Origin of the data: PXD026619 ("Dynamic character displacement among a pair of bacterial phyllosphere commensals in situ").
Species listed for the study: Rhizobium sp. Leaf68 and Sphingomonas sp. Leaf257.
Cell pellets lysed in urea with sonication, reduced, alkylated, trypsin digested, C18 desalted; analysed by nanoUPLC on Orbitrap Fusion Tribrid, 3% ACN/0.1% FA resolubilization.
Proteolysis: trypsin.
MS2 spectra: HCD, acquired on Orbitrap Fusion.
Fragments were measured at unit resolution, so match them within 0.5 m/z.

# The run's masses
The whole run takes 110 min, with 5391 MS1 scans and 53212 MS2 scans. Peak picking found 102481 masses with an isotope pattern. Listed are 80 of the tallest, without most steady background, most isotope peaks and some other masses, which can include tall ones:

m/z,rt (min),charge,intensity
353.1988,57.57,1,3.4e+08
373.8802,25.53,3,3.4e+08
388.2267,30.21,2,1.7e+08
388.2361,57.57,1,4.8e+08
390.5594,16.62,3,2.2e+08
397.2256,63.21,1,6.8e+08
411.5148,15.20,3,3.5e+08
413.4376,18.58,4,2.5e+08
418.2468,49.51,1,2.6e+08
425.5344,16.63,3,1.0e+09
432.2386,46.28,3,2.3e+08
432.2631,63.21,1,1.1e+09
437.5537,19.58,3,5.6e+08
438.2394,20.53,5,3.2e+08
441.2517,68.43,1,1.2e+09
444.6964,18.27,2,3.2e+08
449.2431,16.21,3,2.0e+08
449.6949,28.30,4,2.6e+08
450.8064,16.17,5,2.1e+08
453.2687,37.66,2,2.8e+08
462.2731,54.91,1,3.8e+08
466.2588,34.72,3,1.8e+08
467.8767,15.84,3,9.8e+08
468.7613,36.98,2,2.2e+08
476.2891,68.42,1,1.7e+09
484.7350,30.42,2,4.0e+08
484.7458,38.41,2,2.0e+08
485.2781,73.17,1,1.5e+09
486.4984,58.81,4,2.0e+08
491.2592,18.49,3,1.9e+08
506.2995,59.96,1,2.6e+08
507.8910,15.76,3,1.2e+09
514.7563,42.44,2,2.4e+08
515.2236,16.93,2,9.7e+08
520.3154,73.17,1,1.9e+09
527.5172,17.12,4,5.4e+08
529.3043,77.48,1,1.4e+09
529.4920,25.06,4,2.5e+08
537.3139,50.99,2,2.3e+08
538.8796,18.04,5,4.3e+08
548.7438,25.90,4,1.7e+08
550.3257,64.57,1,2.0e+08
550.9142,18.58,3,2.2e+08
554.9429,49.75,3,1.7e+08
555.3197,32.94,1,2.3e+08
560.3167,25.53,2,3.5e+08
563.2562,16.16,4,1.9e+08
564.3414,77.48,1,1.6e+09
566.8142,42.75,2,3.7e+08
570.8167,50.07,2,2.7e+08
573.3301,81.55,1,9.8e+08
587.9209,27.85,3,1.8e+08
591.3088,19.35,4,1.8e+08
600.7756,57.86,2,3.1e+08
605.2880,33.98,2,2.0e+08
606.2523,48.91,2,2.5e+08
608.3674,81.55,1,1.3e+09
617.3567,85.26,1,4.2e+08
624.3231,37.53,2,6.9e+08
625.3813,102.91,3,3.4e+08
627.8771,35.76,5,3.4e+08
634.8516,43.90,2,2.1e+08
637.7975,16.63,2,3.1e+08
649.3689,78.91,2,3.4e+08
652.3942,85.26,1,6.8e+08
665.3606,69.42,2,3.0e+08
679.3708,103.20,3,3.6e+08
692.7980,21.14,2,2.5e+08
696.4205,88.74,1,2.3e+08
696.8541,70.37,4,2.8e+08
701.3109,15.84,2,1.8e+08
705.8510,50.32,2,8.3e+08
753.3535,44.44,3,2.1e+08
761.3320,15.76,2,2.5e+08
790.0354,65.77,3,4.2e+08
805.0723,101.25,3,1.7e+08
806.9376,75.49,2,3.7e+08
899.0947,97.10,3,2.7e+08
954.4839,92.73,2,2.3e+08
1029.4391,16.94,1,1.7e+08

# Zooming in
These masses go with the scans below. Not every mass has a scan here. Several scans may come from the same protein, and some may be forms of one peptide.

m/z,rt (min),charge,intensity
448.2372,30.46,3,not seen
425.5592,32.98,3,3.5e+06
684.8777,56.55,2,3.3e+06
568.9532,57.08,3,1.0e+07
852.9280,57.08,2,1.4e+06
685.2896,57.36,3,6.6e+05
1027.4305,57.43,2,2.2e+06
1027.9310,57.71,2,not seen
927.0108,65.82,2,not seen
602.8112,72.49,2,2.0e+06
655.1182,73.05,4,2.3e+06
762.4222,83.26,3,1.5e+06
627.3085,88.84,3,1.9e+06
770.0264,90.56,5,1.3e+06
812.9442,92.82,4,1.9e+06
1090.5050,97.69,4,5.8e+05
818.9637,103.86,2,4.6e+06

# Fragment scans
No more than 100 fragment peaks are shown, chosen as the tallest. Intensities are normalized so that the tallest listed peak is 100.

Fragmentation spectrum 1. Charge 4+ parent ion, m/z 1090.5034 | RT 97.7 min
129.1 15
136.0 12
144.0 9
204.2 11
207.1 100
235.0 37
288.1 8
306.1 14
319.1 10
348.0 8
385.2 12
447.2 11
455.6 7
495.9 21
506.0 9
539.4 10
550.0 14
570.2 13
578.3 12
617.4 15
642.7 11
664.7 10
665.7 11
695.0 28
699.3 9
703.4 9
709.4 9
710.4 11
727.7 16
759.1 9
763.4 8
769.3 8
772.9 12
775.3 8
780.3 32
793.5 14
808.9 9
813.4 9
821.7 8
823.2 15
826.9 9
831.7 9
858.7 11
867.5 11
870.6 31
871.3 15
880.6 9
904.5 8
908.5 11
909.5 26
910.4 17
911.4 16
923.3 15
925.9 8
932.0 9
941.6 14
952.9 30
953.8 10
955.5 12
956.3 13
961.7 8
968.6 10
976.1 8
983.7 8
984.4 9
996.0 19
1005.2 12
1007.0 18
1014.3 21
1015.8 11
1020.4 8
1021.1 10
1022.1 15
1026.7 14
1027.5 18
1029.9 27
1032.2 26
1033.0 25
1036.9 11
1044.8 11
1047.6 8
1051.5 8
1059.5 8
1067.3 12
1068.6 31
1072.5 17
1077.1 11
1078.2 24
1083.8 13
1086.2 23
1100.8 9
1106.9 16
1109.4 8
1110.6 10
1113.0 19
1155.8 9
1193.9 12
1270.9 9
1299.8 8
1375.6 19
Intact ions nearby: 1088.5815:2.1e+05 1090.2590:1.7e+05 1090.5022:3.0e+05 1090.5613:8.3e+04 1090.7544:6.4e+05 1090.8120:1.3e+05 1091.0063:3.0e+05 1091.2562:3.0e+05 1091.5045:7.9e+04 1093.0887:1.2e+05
Interpreted peaks:
a2: 207.1
b2: 235.0
y7: 780.3
y25+++ or b26+++: 952.9
y8: 909.5
y8 13C: 910.4
b7: 823.2
b3: 306.1
b5: 550.0
imm. Y: 136.0
y5: 578.3
y4: 447.2
y2: 204.2
y3: 319.1
b16++: 880.6
y6: 709.4
y10: 1109.4
b3-H2O: 288.1
y23++: 1299.8
y8++: 455.6
Leading candidate: SFAEDC[Carbamidomethyl]LAMHVIAGEKPENERFPGAVETYSIEAMMQDGK isolated at M+1
Match probability: 0.98
Protein: Proline--tRNA ligase (proS, A0A147J2W1, Sphingomonas sanguinis)

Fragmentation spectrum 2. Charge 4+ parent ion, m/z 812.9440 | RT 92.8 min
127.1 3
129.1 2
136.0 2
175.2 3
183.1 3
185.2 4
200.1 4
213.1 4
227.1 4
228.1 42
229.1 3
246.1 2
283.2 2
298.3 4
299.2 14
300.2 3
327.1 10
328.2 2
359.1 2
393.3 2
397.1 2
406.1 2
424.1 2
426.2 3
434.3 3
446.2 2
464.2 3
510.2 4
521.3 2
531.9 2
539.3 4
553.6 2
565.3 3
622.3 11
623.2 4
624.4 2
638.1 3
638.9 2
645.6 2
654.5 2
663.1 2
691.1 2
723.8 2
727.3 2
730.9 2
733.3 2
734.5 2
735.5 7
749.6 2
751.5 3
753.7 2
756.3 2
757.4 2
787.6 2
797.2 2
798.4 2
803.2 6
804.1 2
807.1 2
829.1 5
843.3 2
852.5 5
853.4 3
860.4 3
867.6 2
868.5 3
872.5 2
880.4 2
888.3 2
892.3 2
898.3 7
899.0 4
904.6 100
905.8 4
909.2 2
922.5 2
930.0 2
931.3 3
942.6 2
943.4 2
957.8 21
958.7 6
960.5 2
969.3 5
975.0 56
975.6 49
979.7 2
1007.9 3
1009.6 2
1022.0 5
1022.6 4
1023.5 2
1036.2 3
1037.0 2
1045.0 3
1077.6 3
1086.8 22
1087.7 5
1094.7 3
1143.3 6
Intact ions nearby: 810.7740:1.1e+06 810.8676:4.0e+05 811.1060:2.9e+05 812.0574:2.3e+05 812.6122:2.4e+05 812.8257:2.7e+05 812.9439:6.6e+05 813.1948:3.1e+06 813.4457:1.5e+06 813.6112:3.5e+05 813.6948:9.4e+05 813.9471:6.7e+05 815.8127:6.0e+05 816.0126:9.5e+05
Interpreted peaks:
y25+++: 904.6
y27+++: 975.0
b3: 228.1
y20++: 1086.8
y18++: 957.8
a4: 299.2
y6: 622.3
b4: 327.1
y7: 735.5
y21++: 1143.3
y16++: 852.5
y6 13C: 623.2
b6: 539.3
a3: 200.1
y5: 565.3
b11: 1077.6
y4: 464.2
y1: 175.2
y3: 393.3
Leading candidate: GGLVPDPEAKLEEPLVVRPTSETVIGTAFAR
Match probability: 0.99
Protein: Proline--tRNA ligase (proS, A0A147J2W1, Sphingomonas sanguinis)

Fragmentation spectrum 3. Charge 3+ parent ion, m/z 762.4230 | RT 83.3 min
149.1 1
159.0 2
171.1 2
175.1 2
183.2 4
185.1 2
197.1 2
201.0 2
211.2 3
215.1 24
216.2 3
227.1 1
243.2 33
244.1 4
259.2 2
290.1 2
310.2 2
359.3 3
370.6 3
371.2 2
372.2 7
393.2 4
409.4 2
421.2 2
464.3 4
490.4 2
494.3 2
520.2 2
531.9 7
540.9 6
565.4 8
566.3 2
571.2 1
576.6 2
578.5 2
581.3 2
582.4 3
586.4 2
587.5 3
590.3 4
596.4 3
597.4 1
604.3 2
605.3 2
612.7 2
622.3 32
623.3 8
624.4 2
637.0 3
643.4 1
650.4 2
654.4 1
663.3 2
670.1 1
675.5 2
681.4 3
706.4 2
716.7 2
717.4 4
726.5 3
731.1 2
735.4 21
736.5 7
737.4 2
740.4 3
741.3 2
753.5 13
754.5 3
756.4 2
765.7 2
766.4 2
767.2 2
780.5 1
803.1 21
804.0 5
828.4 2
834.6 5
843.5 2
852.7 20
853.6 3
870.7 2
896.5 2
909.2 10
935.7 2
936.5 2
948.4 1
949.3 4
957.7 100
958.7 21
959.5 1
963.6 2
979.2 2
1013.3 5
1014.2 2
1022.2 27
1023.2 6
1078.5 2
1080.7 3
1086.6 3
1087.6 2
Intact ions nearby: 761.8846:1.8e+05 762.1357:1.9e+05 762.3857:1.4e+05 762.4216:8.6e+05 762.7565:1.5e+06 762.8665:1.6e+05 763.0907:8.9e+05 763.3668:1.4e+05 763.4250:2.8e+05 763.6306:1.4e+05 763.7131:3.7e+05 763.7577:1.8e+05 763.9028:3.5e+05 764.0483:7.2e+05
Against scan 2, the neutral mass is about 963.50 Da lighter. Shared peaks include that scan's y3, y4, y5, y6, y7, y16++, y18++ and y20++.
Interpreted peaks:
y18++: 957.7
b2: 243.2
y6: 622.3
y19++: 1022.2
a2: 215.1
y15++: 803.1
y7: 735.4
y16++: 852.7
y14++: 753.5
y17++: 909.2
y6 13C: 623.3
y5: 565.4
y7 13C: 736.5
b3: 372.2
y8: 834.6
y4: 464.3
y3: 393.2
y20++: 1086.6
b13++: 726.5
b6: 681.4
b5: 582.4
y5 13C: 566.3
Leading candidate: LEEPLVVRPTSETVIGTAFAR
Match probability: 0.99
Protein: Proline--tRNA ligase (proS, A0A147J2W1, Sphingomonas sanguinis)

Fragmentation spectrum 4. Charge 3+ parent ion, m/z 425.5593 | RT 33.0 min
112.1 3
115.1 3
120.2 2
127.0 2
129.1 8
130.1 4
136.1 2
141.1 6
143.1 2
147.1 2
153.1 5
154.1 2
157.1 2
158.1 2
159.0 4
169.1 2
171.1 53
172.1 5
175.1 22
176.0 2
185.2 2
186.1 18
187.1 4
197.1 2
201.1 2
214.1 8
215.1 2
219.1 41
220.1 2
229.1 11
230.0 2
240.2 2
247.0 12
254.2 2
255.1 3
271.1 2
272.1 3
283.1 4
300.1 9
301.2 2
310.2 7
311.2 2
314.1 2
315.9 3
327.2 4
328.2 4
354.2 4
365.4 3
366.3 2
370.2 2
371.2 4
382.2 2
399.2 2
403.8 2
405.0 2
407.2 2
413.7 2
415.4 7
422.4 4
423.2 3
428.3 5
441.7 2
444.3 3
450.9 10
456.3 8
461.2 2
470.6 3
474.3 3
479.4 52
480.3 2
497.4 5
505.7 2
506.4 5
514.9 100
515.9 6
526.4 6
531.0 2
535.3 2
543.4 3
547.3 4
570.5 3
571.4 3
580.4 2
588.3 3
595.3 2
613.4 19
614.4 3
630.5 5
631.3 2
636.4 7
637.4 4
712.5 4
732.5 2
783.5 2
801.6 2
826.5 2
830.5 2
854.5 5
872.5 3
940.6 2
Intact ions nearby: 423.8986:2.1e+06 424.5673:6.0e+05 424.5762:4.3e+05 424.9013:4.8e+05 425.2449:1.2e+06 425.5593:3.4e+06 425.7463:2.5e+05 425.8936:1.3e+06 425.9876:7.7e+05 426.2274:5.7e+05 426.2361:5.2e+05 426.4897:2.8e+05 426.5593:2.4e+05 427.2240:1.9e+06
Interpreted peaks:
y10++: 514.9
y9++: 479.4
a2: 219.1
y1: 175.1
y5-NH3: 613.4
b2: 247.0
b2-H2O: 229.1
y8++: 450.9
b3-H2O: 300.1
y5: 630.5
y7++: 422.4
y5-NH3 13C: 614.4
y3: 444.3
y6++: 365.4
y4: 543.4
y5 13C: 631.3
Leading candidate: DMAGGNVSVIRR
Match probability: 0.99
Protein: Proline--tRNA ligase (proS, A0A147J2W1, Sphingomonas sanguinis)

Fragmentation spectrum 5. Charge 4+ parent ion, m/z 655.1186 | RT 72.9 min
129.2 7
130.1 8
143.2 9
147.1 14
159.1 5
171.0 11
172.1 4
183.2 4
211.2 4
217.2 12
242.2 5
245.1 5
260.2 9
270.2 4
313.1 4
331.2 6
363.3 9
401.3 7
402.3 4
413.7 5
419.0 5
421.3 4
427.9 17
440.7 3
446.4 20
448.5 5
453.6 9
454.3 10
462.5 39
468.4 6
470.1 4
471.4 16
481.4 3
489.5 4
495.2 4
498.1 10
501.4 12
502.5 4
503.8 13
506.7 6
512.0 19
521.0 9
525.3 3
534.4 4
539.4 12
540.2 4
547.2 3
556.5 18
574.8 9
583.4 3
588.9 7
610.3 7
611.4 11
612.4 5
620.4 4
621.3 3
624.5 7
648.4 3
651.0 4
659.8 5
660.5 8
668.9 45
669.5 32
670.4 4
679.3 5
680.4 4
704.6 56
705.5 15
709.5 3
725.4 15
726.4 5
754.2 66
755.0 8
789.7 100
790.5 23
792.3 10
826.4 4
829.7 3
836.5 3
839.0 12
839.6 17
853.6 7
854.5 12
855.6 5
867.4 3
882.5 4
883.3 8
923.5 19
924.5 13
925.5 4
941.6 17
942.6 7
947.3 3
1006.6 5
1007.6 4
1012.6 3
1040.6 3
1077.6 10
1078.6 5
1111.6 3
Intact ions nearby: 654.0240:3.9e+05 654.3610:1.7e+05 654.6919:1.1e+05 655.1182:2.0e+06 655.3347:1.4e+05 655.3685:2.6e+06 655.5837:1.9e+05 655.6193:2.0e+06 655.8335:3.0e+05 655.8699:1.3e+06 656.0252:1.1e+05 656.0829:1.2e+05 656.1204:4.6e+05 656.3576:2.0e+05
Interpreted peaks:
y15++: 789.7
y14++ or b14++: 754.2
y13++: 704.6
y12++: 668.9
y12+++: 446.4
b8-H2O: 923.5
b10++ or y10++: 556.5
b7++: 427.9
b8: 941.6
b8++: 471.4
b6: 725.4
y1: 147.1
y16++: 839.0
b7: 854.5
y5: 501.4
a2: 217.2
b5: 611.4
b6++: 363.3
y2: 260.2
y1-NH3: 130.1
b3: 401.3
b8 13C: 942.6
y3: 331.2
b6 13C: 726.4
b7 13C: 855.6
b5 13C: 612.4
b2: 245.1
y5 13C: 502.5
b9: 1040.6
b7-H2O: 836.5
Leading candidate: MIRPLNESVAVAPQIRPEDVAAIK
Match probability: 0.50
Next best: MIRPINESVAVAPQIRPEDVAAIK - 0.50
Protein: TIGR01244 family phosphatase (HKX05_00495, A0A7Y7QX98, Sphingomonas sanguinis)

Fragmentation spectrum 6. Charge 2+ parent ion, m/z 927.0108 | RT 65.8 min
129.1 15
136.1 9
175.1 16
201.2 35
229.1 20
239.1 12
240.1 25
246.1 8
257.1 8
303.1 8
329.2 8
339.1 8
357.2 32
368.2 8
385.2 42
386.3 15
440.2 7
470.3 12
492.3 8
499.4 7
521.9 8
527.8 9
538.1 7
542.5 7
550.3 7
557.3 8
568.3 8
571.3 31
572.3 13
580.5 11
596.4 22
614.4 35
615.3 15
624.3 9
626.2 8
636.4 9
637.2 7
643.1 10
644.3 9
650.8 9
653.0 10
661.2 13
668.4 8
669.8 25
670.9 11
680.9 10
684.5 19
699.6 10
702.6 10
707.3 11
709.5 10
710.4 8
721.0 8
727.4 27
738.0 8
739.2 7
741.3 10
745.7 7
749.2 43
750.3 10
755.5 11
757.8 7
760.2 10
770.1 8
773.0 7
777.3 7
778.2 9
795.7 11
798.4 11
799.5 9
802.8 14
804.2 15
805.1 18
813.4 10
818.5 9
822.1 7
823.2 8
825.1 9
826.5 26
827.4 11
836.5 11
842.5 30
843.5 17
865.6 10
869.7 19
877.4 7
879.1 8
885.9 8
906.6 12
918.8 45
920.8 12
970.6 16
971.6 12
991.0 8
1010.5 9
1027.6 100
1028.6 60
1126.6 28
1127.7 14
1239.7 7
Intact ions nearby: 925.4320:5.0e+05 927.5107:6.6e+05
Interpreted peaks:
y10: 1027.6
y10 13C: 1028.6
parent-NH3++: 918.8
y14++: 749.2
y3: 385.2
b5: 614.4
a2: 201.2
b3: 357.2
y5: 571.3
y8: 842.5
y11: 1126.6
b6: 727.4
b7: 826.5
b5-H2O: 596.4
b2: 229.1
y6: 684.5
y16++: 869.7
y8 13C: 843.5
y9: 970.6
y1: 175.1
b5 13C: 615.3
y3 13C: 386.3
y11 13C: 1127.7
y5 13C: 572.3
y9 13C: 971.6
b7 13C: 827.4
y7: 755.5
b8-H2O: 865.6
y10-NH3: 1010.5
a3: 329.2
y3-NH3: 368.2
b3-H2O: 339.1
y12: 1239.7
Leading candidate: DLQKELVGQSALGEPIR
Match probability: 0.99
Protein: Proline--tRNA ligase (proS, A0A147J2W1, Sphingomonas sanguinis)

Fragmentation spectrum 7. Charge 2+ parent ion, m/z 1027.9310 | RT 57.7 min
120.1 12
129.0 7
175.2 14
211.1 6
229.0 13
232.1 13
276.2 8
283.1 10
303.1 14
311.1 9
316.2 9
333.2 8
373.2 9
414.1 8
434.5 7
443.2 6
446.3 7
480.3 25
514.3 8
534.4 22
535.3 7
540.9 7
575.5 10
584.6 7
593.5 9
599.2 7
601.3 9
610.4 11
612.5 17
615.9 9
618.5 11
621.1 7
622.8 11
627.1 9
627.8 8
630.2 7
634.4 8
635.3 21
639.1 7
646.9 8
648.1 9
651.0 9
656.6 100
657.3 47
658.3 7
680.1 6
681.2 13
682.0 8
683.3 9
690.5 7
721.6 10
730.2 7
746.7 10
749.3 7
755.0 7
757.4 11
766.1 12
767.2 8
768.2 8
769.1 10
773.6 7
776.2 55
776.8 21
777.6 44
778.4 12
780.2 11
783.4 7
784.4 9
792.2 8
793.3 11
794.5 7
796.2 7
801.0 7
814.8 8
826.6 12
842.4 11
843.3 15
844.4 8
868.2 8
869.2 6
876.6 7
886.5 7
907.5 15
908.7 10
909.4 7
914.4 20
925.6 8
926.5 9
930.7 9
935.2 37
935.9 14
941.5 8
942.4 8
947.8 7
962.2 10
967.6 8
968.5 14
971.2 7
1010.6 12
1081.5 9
Interpreted peaks:
y17++: 935.2
y4: 480.3
y8: 907.5
y1: 175.2
y2: 232.1
imm. F: 120.1
b8: 757.4
y8 13C: 908.7
b3: 283.1
b7-NH3: 683.3
y5: 593.5
y3-NH3: 316.2
y3: 333.2
b4: 414.1
b6: 599.2
y16++: 886.5
a5: 443.2
Leading candidate: NAPMGQTGC[Carbamidomethyl]DDGPC[Carbamidomethyl]IFTGR isolated at M+1
Match probability: 0.99
Protein: Proline--tRNA ligase (proS, A0A147J2W1, Sphingomonas sanguinis)

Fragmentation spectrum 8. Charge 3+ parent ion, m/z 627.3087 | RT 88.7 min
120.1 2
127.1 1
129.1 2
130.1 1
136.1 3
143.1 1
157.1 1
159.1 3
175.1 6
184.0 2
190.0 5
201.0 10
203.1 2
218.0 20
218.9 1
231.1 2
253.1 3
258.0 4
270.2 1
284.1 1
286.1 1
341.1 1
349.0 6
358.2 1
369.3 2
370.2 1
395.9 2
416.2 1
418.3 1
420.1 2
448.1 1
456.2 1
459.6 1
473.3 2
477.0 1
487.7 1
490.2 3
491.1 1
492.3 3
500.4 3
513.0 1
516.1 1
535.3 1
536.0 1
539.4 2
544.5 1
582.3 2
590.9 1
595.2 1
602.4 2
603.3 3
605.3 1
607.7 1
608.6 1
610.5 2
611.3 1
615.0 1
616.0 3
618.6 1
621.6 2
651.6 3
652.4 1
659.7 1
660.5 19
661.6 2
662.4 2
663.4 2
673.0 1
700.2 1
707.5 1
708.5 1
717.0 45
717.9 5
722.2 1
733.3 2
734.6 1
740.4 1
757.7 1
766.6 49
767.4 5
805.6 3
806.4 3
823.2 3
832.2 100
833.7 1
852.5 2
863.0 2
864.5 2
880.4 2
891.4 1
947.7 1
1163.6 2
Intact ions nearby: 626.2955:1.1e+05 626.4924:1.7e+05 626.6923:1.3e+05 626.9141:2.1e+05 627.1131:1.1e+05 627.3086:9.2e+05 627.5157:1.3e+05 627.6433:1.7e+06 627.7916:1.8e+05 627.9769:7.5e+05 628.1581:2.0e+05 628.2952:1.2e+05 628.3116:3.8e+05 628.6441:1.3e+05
Interpreted peaks:
y13++: 832.2
y12++: 766.6
y11++: 717.0
b2: 218.0
y10++ or y5: 660.5
b2-NH3: 201.0
b3: 349.0
y1: 175.1
a2: 190.0
imm. Y: 136.1
imm. W: 159.1
y3: 490.2
y4: 603.3
y7: 880.4
y9: 1163.6
Leading candidate: GC[Carbamidomethyl]MVIRPWGYGIWER
Match probability: 0.99
Protein: Proline--tRNA ligase (proS, A0A147J2W1, Sphingomonas sanguinis)

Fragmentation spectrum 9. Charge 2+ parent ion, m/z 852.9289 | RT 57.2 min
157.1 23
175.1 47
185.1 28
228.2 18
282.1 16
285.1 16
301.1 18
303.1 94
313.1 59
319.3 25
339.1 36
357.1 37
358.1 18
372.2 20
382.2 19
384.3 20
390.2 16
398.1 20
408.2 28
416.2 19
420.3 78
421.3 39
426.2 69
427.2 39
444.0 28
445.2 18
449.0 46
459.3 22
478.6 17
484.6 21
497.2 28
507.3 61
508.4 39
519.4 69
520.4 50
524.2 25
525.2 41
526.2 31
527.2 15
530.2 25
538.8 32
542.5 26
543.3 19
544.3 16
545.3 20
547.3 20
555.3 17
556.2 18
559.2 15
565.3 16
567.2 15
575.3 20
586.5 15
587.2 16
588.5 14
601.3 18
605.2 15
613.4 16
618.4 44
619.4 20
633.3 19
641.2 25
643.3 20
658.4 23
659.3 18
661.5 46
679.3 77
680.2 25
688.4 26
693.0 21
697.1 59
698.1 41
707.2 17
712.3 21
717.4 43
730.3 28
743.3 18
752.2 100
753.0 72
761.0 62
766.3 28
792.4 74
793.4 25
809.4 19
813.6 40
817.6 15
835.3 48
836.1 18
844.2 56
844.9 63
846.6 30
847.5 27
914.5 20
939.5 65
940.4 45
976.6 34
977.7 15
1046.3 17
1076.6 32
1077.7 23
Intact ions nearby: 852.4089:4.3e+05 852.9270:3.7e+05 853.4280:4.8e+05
Interpreted peaks:
y6: 679.3
y7: 792.4
y8: 939.5
y14++: 761.0
y4: 507.3
y13++: 697.1
b3: 313.1
parent-H2O++: 844.2
y1: 175.1
y12++: 661.5
y8 13C: 940.4
b6-NH3: 525.2
y9++: 538.8
y9: 1076.6
b2: 185.1
b8: 766.3
y6 13C: 680.2
b6-H2O: 524.2
y7 13C: 793.4
a2 or y1-H2O: 157.1
y9 13C: 1077.7
b4: 384.3
y2-H2O: 228.2
a7: 601.3
y15++: 817.6
Leading candidate: ALQAGTSHFLGDNFAR
Match probability: 0.99
Protein: Proline--tRNA ligase (proS, A0A147J2W1, Sphingomonas sanguinis)

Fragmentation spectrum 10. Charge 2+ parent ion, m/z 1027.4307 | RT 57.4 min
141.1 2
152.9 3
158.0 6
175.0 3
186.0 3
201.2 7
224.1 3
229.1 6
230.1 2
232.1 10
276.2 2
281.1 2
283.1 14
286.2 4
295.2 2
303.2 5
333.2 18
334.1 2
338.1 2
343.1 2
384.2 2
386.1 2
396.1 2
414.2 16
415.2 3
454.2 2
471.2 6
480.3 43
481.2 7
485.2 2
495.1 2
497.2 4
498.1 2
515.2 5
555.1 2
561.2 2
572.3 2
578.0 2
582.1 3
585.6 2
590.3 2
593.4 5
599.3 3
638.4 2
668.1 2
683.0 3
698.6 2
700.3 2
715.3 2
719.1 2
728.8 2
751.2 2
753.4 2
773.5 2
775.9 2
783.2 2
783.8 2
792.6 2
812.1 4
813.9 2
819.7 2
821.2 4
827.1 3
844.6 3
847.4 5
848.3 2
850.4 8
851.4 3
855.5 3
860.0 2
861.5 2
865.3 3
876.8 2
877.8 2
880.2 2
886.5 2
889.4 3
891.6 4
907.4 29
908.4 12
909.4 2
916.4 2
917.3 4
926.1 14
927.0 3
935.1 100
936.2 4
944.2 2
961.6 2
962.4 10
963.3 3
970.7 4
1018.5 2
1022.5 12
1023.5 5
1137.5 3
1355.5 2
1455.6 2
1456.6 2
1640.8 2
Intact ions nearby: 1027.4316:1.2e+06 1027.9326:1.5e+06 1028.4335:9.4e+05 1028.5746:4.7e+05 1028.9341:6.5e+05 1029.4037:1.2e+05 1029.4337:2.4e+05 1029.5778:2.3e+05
Interpreted peaks:
y17++: 935.1
y4: 480.3
y8: 907.4
y3: 333.2
b4: 414.2
y17-H2O++: 926.1
b3: 283.1
y9: 1022.5
y8 13C: 908.4
y2: 232.1
y7: 850.4
y4 13C: 481.2
b5: 471.2
y5: 593.4
y9 13C: 1023.5
b9: 917.3
b6: 599.3
y7 13C: 851.4
b4 13C: 415.2
y1: 175.0
b2: 186.0
y10: 1137.5
b6-NH3: 582.1
y6: 753.4
Leading candidate: NAPMGQTGC[Carbamidomethyl]DDGPC[Carbamidomethyl]IFTGR
Match probability: 0.99
Protein: Proline--tRNA ligase (proS, A0A147J2W1, Sphingomonas sanguinis)

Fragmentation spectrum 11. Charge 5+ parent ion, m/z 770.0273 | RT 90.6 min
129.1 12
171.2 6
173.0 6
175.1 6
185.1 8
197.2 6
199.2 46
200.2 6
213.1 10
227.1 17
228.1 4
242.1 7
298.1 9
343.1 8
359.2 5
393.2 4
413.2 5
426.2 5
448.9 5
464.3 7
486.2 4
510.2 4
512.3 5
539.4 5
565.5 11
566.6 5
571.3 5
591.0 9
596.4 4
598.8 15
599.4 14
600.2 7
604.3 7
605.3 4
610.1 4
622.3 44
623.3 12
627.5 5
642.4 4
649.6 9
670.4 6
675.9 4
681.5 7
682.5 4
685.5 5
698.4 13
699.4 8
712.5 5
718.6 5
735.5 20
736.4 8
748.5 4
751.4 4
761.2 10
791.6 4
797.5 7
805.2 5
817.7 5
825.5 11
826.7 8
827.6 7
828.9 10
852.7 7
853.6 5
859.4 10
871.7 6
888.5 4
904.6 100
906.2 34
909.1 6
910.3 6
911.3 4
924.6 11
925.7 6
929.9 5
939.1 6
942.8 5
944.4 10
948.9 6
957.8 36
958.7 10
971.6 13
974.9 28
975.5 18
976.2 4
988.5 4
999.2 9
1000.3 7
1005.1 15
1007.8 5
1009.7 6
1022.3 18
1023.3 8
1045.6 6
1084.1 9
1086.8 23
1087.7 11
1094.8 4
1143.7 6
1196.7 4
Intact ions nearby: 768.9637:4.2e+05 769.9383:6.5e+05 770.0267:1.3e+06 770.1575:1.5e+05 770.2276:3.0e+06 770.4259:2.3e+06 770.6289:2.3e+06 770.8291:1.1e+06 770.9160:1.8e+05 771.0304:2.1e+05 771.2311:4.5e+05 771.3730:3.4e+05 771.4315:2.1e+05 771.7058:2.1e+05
Against scan 2, the neutral mass is about 597.35 Da heavier. The peaks in common include scan 2's y4, y5, y6, y7, y18++, y20++, y25+++ and y27+++. Moved by the same mass: scan 2's b3 to 825.5 (b9 here), b4 to 924.6 (b10 here).
Interpreted peaks:
y25+++: 904.6
a2: 199.2
y6: 622.3
y18++: 957.8
y27+++: 974.9
y20++: 1086.8
y7: 735.5
y19++: 1022.3
b2: 227.1
b29+++: 1005.1
b28+++: 971.6
y6 13C: 623.3
y5: 565.5
b10: 924.6
b9: 825.5
y23+++ or b17-H2O++: 828.9
b3: 298.1
y7 13C: 736.4
b9 13C: 826.7
y4: 464.3
b10 13C: 925.7
y1: 175.1
y5 13C: 566.6
b8: 712.5
Leading candidate: LIADGKGGLVPDPEAKLEEPLVVRPTSETVIGTAFAR
Match probability: 0.99
Protein: Proline--tRNA ligase (proS, A0A147J2W1, Sphingomonas sanguinis)

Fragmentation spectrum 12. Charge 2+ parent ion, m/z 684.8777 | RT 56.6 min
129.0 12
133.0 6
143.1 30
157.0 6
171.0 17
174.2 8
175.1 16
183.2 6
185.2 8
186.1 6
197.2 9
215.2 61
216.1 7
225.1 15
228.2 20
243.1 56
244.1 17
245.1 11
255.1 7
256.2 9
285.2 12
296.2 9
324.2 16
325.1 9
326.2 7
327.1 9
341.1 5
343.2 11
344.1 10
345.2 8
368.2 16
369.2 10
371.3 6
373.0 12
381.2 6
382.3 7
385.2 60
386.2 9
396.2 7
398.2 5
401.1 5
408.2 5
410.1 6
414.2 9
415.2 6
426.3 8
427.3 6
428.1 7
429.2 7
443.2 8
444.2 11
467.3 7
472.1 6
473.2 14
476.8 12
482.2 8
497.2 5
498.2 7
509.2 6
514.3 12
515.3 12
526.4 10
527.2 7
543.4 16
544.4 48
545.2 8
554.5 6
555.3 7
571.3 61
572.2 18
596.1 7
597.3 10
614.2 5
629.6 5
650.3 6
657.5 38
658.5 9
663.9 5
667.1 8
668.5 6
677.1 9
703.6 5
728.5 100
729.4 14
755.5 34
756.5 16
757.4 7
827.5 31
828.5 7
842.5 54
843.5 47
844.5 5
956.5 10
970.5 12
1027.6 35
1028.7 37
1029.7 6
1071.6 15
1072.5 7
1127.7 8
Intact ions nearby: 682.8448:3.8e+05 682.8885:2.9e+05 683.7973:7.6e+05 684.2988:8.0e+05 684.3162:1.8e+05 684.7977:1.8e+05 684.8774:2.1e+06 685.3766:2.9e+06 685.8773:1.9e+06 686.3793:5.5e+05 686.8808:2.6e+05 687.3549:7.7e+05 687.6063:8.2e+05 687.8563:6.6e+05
Relative to scan 6, this peptide measures about 484.27 Da lighter. Recurring here: that scan's y1, y3, y5, y7, y8, y9 and y10. Shifted by that mass: scan 6's b6 to 243.1 (b2 here).
Interpreted peaks:
y5: 571.3
a2: 215.2
y3: 385.2
b2: 243.1
y8: 842.5
y10: 1027.6
y7: 755.5
y5 13C: 572.2
y1: 175.1
y7 13C: 756.5
y3-NH3: 368.2
b3-H2O: 324.2
b2-H2O: 225.1
y4: 514.3
y9: 970.5
b6-NH3: 597.3
a10: 956.5
y3 13C: 386.2
b5-H2O: 509.2
a4: 371.3
y1-H2O: 157.0
b4-H2O: 381.2
b6: 614.2
y4-NH3: 497.2
Leading candidate: ELVGQSALGEPIR
Match probability: 0.99
Protein: Proline--tRNA ligase (proS, A0A147J2W1, Sphingomonas sanguinis)

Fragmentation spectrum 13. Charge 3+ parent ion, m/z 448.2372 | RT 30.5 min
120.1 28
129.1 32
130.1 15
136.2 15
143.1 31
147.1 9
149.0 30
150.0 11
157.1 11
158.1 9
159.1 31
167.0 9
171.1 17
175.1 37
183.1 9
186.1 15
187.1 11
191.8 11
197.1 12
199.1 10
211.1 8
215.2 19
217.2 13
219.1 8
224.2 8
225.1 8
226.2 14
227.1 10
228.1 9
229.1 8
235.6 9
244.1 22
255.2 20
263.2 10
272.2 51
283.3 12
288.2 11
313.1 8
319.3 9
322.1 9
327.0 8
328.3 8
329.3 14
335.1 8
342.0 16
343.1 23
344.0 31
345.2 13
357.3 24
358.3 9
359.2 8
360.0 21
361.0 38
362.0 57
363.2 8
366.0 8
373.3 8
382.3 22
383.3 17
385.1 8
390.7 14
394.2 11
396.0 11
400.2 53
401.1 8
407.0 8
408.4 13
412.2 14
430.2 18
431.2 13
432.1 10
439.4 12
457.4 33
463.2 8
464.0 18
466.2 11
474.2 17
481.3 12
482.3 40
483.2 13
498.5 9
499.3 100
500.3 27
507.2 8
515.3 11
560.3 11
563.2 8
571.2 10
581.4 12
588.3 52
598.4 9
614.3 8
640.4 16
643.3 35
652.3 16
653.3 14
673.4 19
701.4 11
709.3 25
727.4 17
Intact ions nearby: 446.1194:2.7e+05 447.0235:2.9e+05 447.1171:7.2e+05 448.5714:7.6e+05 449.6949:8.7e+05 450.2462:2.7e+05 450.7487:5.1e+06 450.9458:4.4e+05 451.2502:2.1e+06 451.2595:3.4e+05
Interpreted peaks:
y4: 499.3
y3: 400.2
y2: 272.2
y1: 175.1
y8++: 457.4
y4 13C: 500.3
b4: 430.2
y5: 598.4
b7++: 373.3
y3 13C: 401.1
Leading candidate: EDGKLDSVVQPR
Match probability: 0.99
Protein: a variant or close relative of Proline--tRNA ligase (proS, A0A147J2W1, Sphingomonas sanguinis)

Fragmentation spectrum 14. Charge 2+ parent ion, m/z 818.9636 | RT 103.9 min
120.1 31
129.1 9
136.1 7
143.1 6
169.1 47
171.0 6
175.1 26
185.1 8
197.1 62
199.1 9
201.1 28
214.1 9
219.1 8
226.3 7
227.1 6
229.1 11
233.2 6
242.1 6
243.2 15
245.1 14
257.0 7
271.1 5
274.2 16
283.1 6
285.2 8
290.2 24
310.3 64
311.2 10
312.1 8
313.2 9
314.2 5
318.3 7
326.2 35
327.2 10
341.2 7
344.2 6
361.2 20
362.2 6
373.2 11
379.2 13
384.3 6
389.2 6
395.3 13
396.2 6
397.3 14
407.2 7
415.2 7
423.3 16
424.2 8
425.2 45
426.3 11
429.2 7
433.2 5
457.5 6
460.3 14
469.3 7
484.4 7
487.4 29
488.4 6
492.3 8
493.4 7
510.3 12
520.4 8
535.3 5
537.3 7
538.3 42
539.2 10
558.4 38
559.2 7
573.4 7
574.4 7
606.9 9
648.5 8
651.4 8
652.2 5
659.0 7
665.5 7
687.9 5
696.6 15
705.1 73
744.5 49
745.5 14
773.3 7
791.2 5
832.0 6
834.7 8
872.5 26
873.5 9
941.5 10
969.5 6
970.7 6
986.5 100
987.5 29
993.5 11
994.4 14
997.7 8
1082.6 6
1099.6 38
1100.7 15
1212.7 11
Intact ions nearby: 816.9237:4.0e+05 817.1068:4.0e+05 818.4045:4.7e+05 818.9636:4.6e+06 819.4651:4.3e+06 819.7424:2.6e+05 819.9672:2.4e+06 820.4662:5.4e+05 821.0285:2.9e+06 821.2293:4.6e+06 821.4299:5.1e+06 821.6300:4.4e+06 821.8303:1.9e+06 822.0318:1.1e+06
Interpreted peaks:
y8: 986.5
y12++: 705.1
y6: 744.5
b4: 425.2
b5: 538.3
y5: 558.4
y9: 1099.6
b3: 326.2
y8 13C: 987.5
y4: 487.4
a2: 201.1
y7: 872.5
y1: 175.1
y2: 274.2
y9 13C: 1100.7
a4: 397.3
y6 13C: 745.5
a5: 510.3
y3: 373.2
b4 13C: 426.3
b2: 229.1
y10: 1212.7
b5 13C: 539.2
y7 13C: 873.5
y10++: 606.9
b5-H2O: 520.4
b6: 651.4
y5 13C: 559.2
b4-H2O: 407.2
y4-H2O: 469.3
y8-NH3: 969.5
y4 13C: 488.4
y9-NH3: 1082.6
Leading candidate: DLPVLINQWANVVR
Match probability: 0.99
Protein: Proline--tRNA ligase (proS, A0A147J2W1, Sphingomonas sanguinis)

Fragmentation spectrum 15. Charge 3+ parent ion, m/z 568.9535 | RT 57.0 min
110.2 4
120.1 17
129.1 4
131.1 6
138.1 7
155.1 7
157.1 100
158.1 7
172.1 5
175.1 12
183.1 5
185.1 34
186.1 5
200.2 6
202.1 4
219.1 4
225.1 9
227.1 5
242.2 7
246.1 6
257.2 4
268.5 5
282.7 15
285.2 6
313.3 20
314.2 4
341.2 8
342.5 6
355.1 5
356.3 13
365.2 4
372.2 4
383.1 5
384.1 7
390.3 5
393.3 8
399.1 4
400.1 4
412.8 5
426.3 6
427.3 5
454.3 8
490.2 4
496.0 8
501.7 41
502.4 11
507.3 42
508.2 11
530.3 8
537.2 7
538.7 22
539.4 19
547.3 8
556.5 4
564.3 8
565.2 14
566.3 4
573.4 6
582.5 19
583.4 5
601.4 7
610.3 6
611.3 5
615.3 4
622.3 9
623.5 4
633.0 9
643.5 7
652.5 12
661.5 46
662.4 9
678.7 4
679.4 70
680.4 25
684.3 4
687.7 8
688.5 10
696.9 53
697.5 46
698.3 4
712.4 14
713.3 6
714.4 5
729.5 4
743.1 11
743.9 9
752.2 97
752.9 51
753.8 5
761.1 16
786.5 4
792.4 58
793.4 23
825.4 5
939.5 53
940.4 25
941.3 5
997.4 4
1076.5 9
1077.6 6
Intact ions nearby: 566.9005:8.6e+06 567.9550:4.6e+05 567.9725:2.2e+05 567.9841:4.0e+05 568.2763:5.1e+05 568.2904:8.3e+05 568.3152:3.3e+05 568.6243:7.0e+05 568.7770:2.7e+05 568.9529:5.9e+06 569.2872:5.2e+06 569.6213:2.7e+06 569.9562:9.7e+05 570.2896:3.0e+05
The same neutral mass as scan 9, in a different charge state and at about the same time. Shared peaks include scan 9's y6, y7, y8, y9, y9++, y12++, y13++ and y14++.
Interpreted peaks:
a2 or y1-H2O: 157.1
y6: 679.4
y7: 792.4
y8: 939.5
y13++: 696.9
y12++: 661.5
y4: 507.3
b2: 185.1
y6 13C: 680.4
y8 13C: 940.4
y7 13C: 793.4
y9++: 538.7
b3: 313.3
y10++: 582.5
imm. F: 120.1
y14++: 761.1
y12-H2O++: 652.5
y1: 175.1
y4 13C: 508.2
y5: 622.3
y11++: 633.0
y9: 1076.5
y3: 393.3
y2: 246.1
a3: 285.2
y9 13C: 1077.6
y4-NH3: 490.2
y5 13C: 623.5
Leading candidate: ALQAGTSHFLGDNFAR
Match probability: 0.99
Protein: Proline--tRNA ligase (proS, A0A147J2W1, Sphingomonas sanguinis)

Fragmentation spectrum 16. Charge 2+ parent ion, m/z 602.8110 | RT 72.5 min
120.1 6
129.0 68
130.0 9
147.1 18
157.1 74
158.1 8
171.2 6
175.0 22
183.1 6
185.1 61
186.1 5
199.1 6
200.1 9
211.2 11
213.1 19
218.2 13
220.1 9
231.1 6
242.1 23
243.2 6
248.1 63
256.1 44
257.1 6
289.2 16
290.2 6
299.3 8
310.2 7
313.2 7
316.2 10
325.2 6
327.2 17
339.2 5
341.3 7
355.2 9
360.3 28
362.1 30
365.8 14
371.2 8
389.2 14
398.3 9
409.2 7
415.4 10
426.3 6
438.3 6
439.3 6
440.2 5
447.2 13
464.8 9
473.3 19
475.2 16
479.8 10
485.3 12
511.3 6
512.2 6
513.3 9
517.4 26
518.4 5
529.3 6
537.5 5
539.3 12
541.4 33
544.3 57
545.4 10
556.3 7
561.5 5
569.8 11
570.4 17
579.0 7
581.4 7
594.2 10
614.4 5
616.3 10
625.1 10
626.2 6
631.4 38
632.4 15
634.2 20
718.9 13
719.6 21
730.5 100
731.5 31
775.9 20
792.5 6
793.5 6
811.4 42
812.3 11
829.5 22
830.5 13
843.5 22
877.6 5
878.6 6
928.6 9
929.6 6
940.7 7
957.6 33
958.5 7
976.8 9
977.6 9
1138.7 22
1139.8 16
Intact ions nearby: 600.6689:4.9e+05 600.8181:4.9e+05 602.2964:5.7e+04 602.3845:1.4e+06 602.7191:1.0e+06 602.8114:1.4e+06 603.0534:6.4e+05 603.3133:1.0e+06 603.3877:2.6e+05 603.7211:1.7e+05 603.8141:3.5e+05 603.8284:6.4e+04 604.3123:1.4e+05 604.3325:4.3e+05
Interpreted peaks:
y7: 730.5
y1-H2O: 129.0
b2: 248.1
y6: 544.3
y9: 957.6
y7 13C: 731.5
b3: 362.1
y4: 360.3
y8: 843.5
y5: 473.3
y1: 147.1
b4: 475.2
y3: 289.2
y7++: 365.8
a4: 447.2
y2: 218.2
y6 13C: 545.4
a2: 220.1
y2-H2O: 200.1
y9 13C: 958.5
b2-NH3: 231.1
Leading candidate: SC[Carbamidomethyl]NLWALAAAK
Match probability: 0.99
Protein: TIGR01244 family phosphatase (HKX05_00495, A0A7Y7QX98, Sphingomonas sanguinis)

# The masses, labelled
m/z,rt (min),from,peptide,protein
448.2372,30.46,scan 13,EDGKLDSVVQPR,a variant or close relative of proS
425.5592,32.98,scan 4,DMAGGNVSVIRR,proS
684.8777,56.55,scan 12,ELVGQSALGEPIR,proS
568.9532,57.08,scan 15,ALQAGTSHFLGDNFAR,proS
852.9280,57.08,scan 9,ALQAGTSHFLGDNFAR,proS
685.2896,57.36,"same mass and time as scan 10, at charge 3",NAPMGQTGC[Carbamidomethyl]DDGPC[Carbamidomethyl]IFTGR,proS
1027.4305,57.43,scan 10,NAPMGQTGC[Carbamidomethyl]DDGPC[Carbamidomethyl]IFTGR,proS
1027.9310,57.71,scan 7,NAPMGQTGC[Carbamidomethyl]DDGPC[Carbamidomethyl]IFTGR isolated at M+1,proS
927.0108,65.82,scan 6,DLQKELVGQSALGEPIR,proS
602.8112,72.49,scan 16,SC[Carbamidomethyl]NLWALAAAK,TIGR01244 family phosphatase (A0A7Y7QX98)
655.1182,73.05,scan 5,MIRPLNESVAVAPQIRPEDVAAIK (I or L uncertain),TIGR01244 family phosphatase (A0A7Y7QX98)
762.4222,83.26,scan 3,LEEPLVVRPTSETVIGTAFAR,proS
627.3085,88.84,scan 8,GC[Carbamidomethyl]MVIRPWGYGIWER,proS
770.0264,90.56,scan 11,LIADGKGGLVPDPEAKLEEPLVVRPTSETVIGTAFAR,proS
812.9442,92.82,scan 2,GGLVPDPEAKLEEPLVVRPTSETVIGTAFAR,proS
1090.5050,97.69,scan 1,SFAEDC[Carbamidomethyl]LAMHVIAGEKPENERFPGAVETYSIEAMMQDGK isolated at M+1,proS
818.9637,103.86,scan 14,DLPVLINQWANVVR,proS

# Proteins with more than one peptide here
- Scans 1, 2, 3, 4, 6, 7, 8, 9, 10, 11, 12, 13, 14 and 15: 12 peptides of Proline--tRNA ligase (proS, A0A147J2W1, Sphingomonas sanguinis) or of its close relatives.
- Scans 5 and 16: 2 peptides of TIGR01244 family phosphatase (HKX05_00495, A0A7Y7QX98, Sphingomonas sanguinis). These scans cover residues 1-24 and 99-109 of its 143 residues.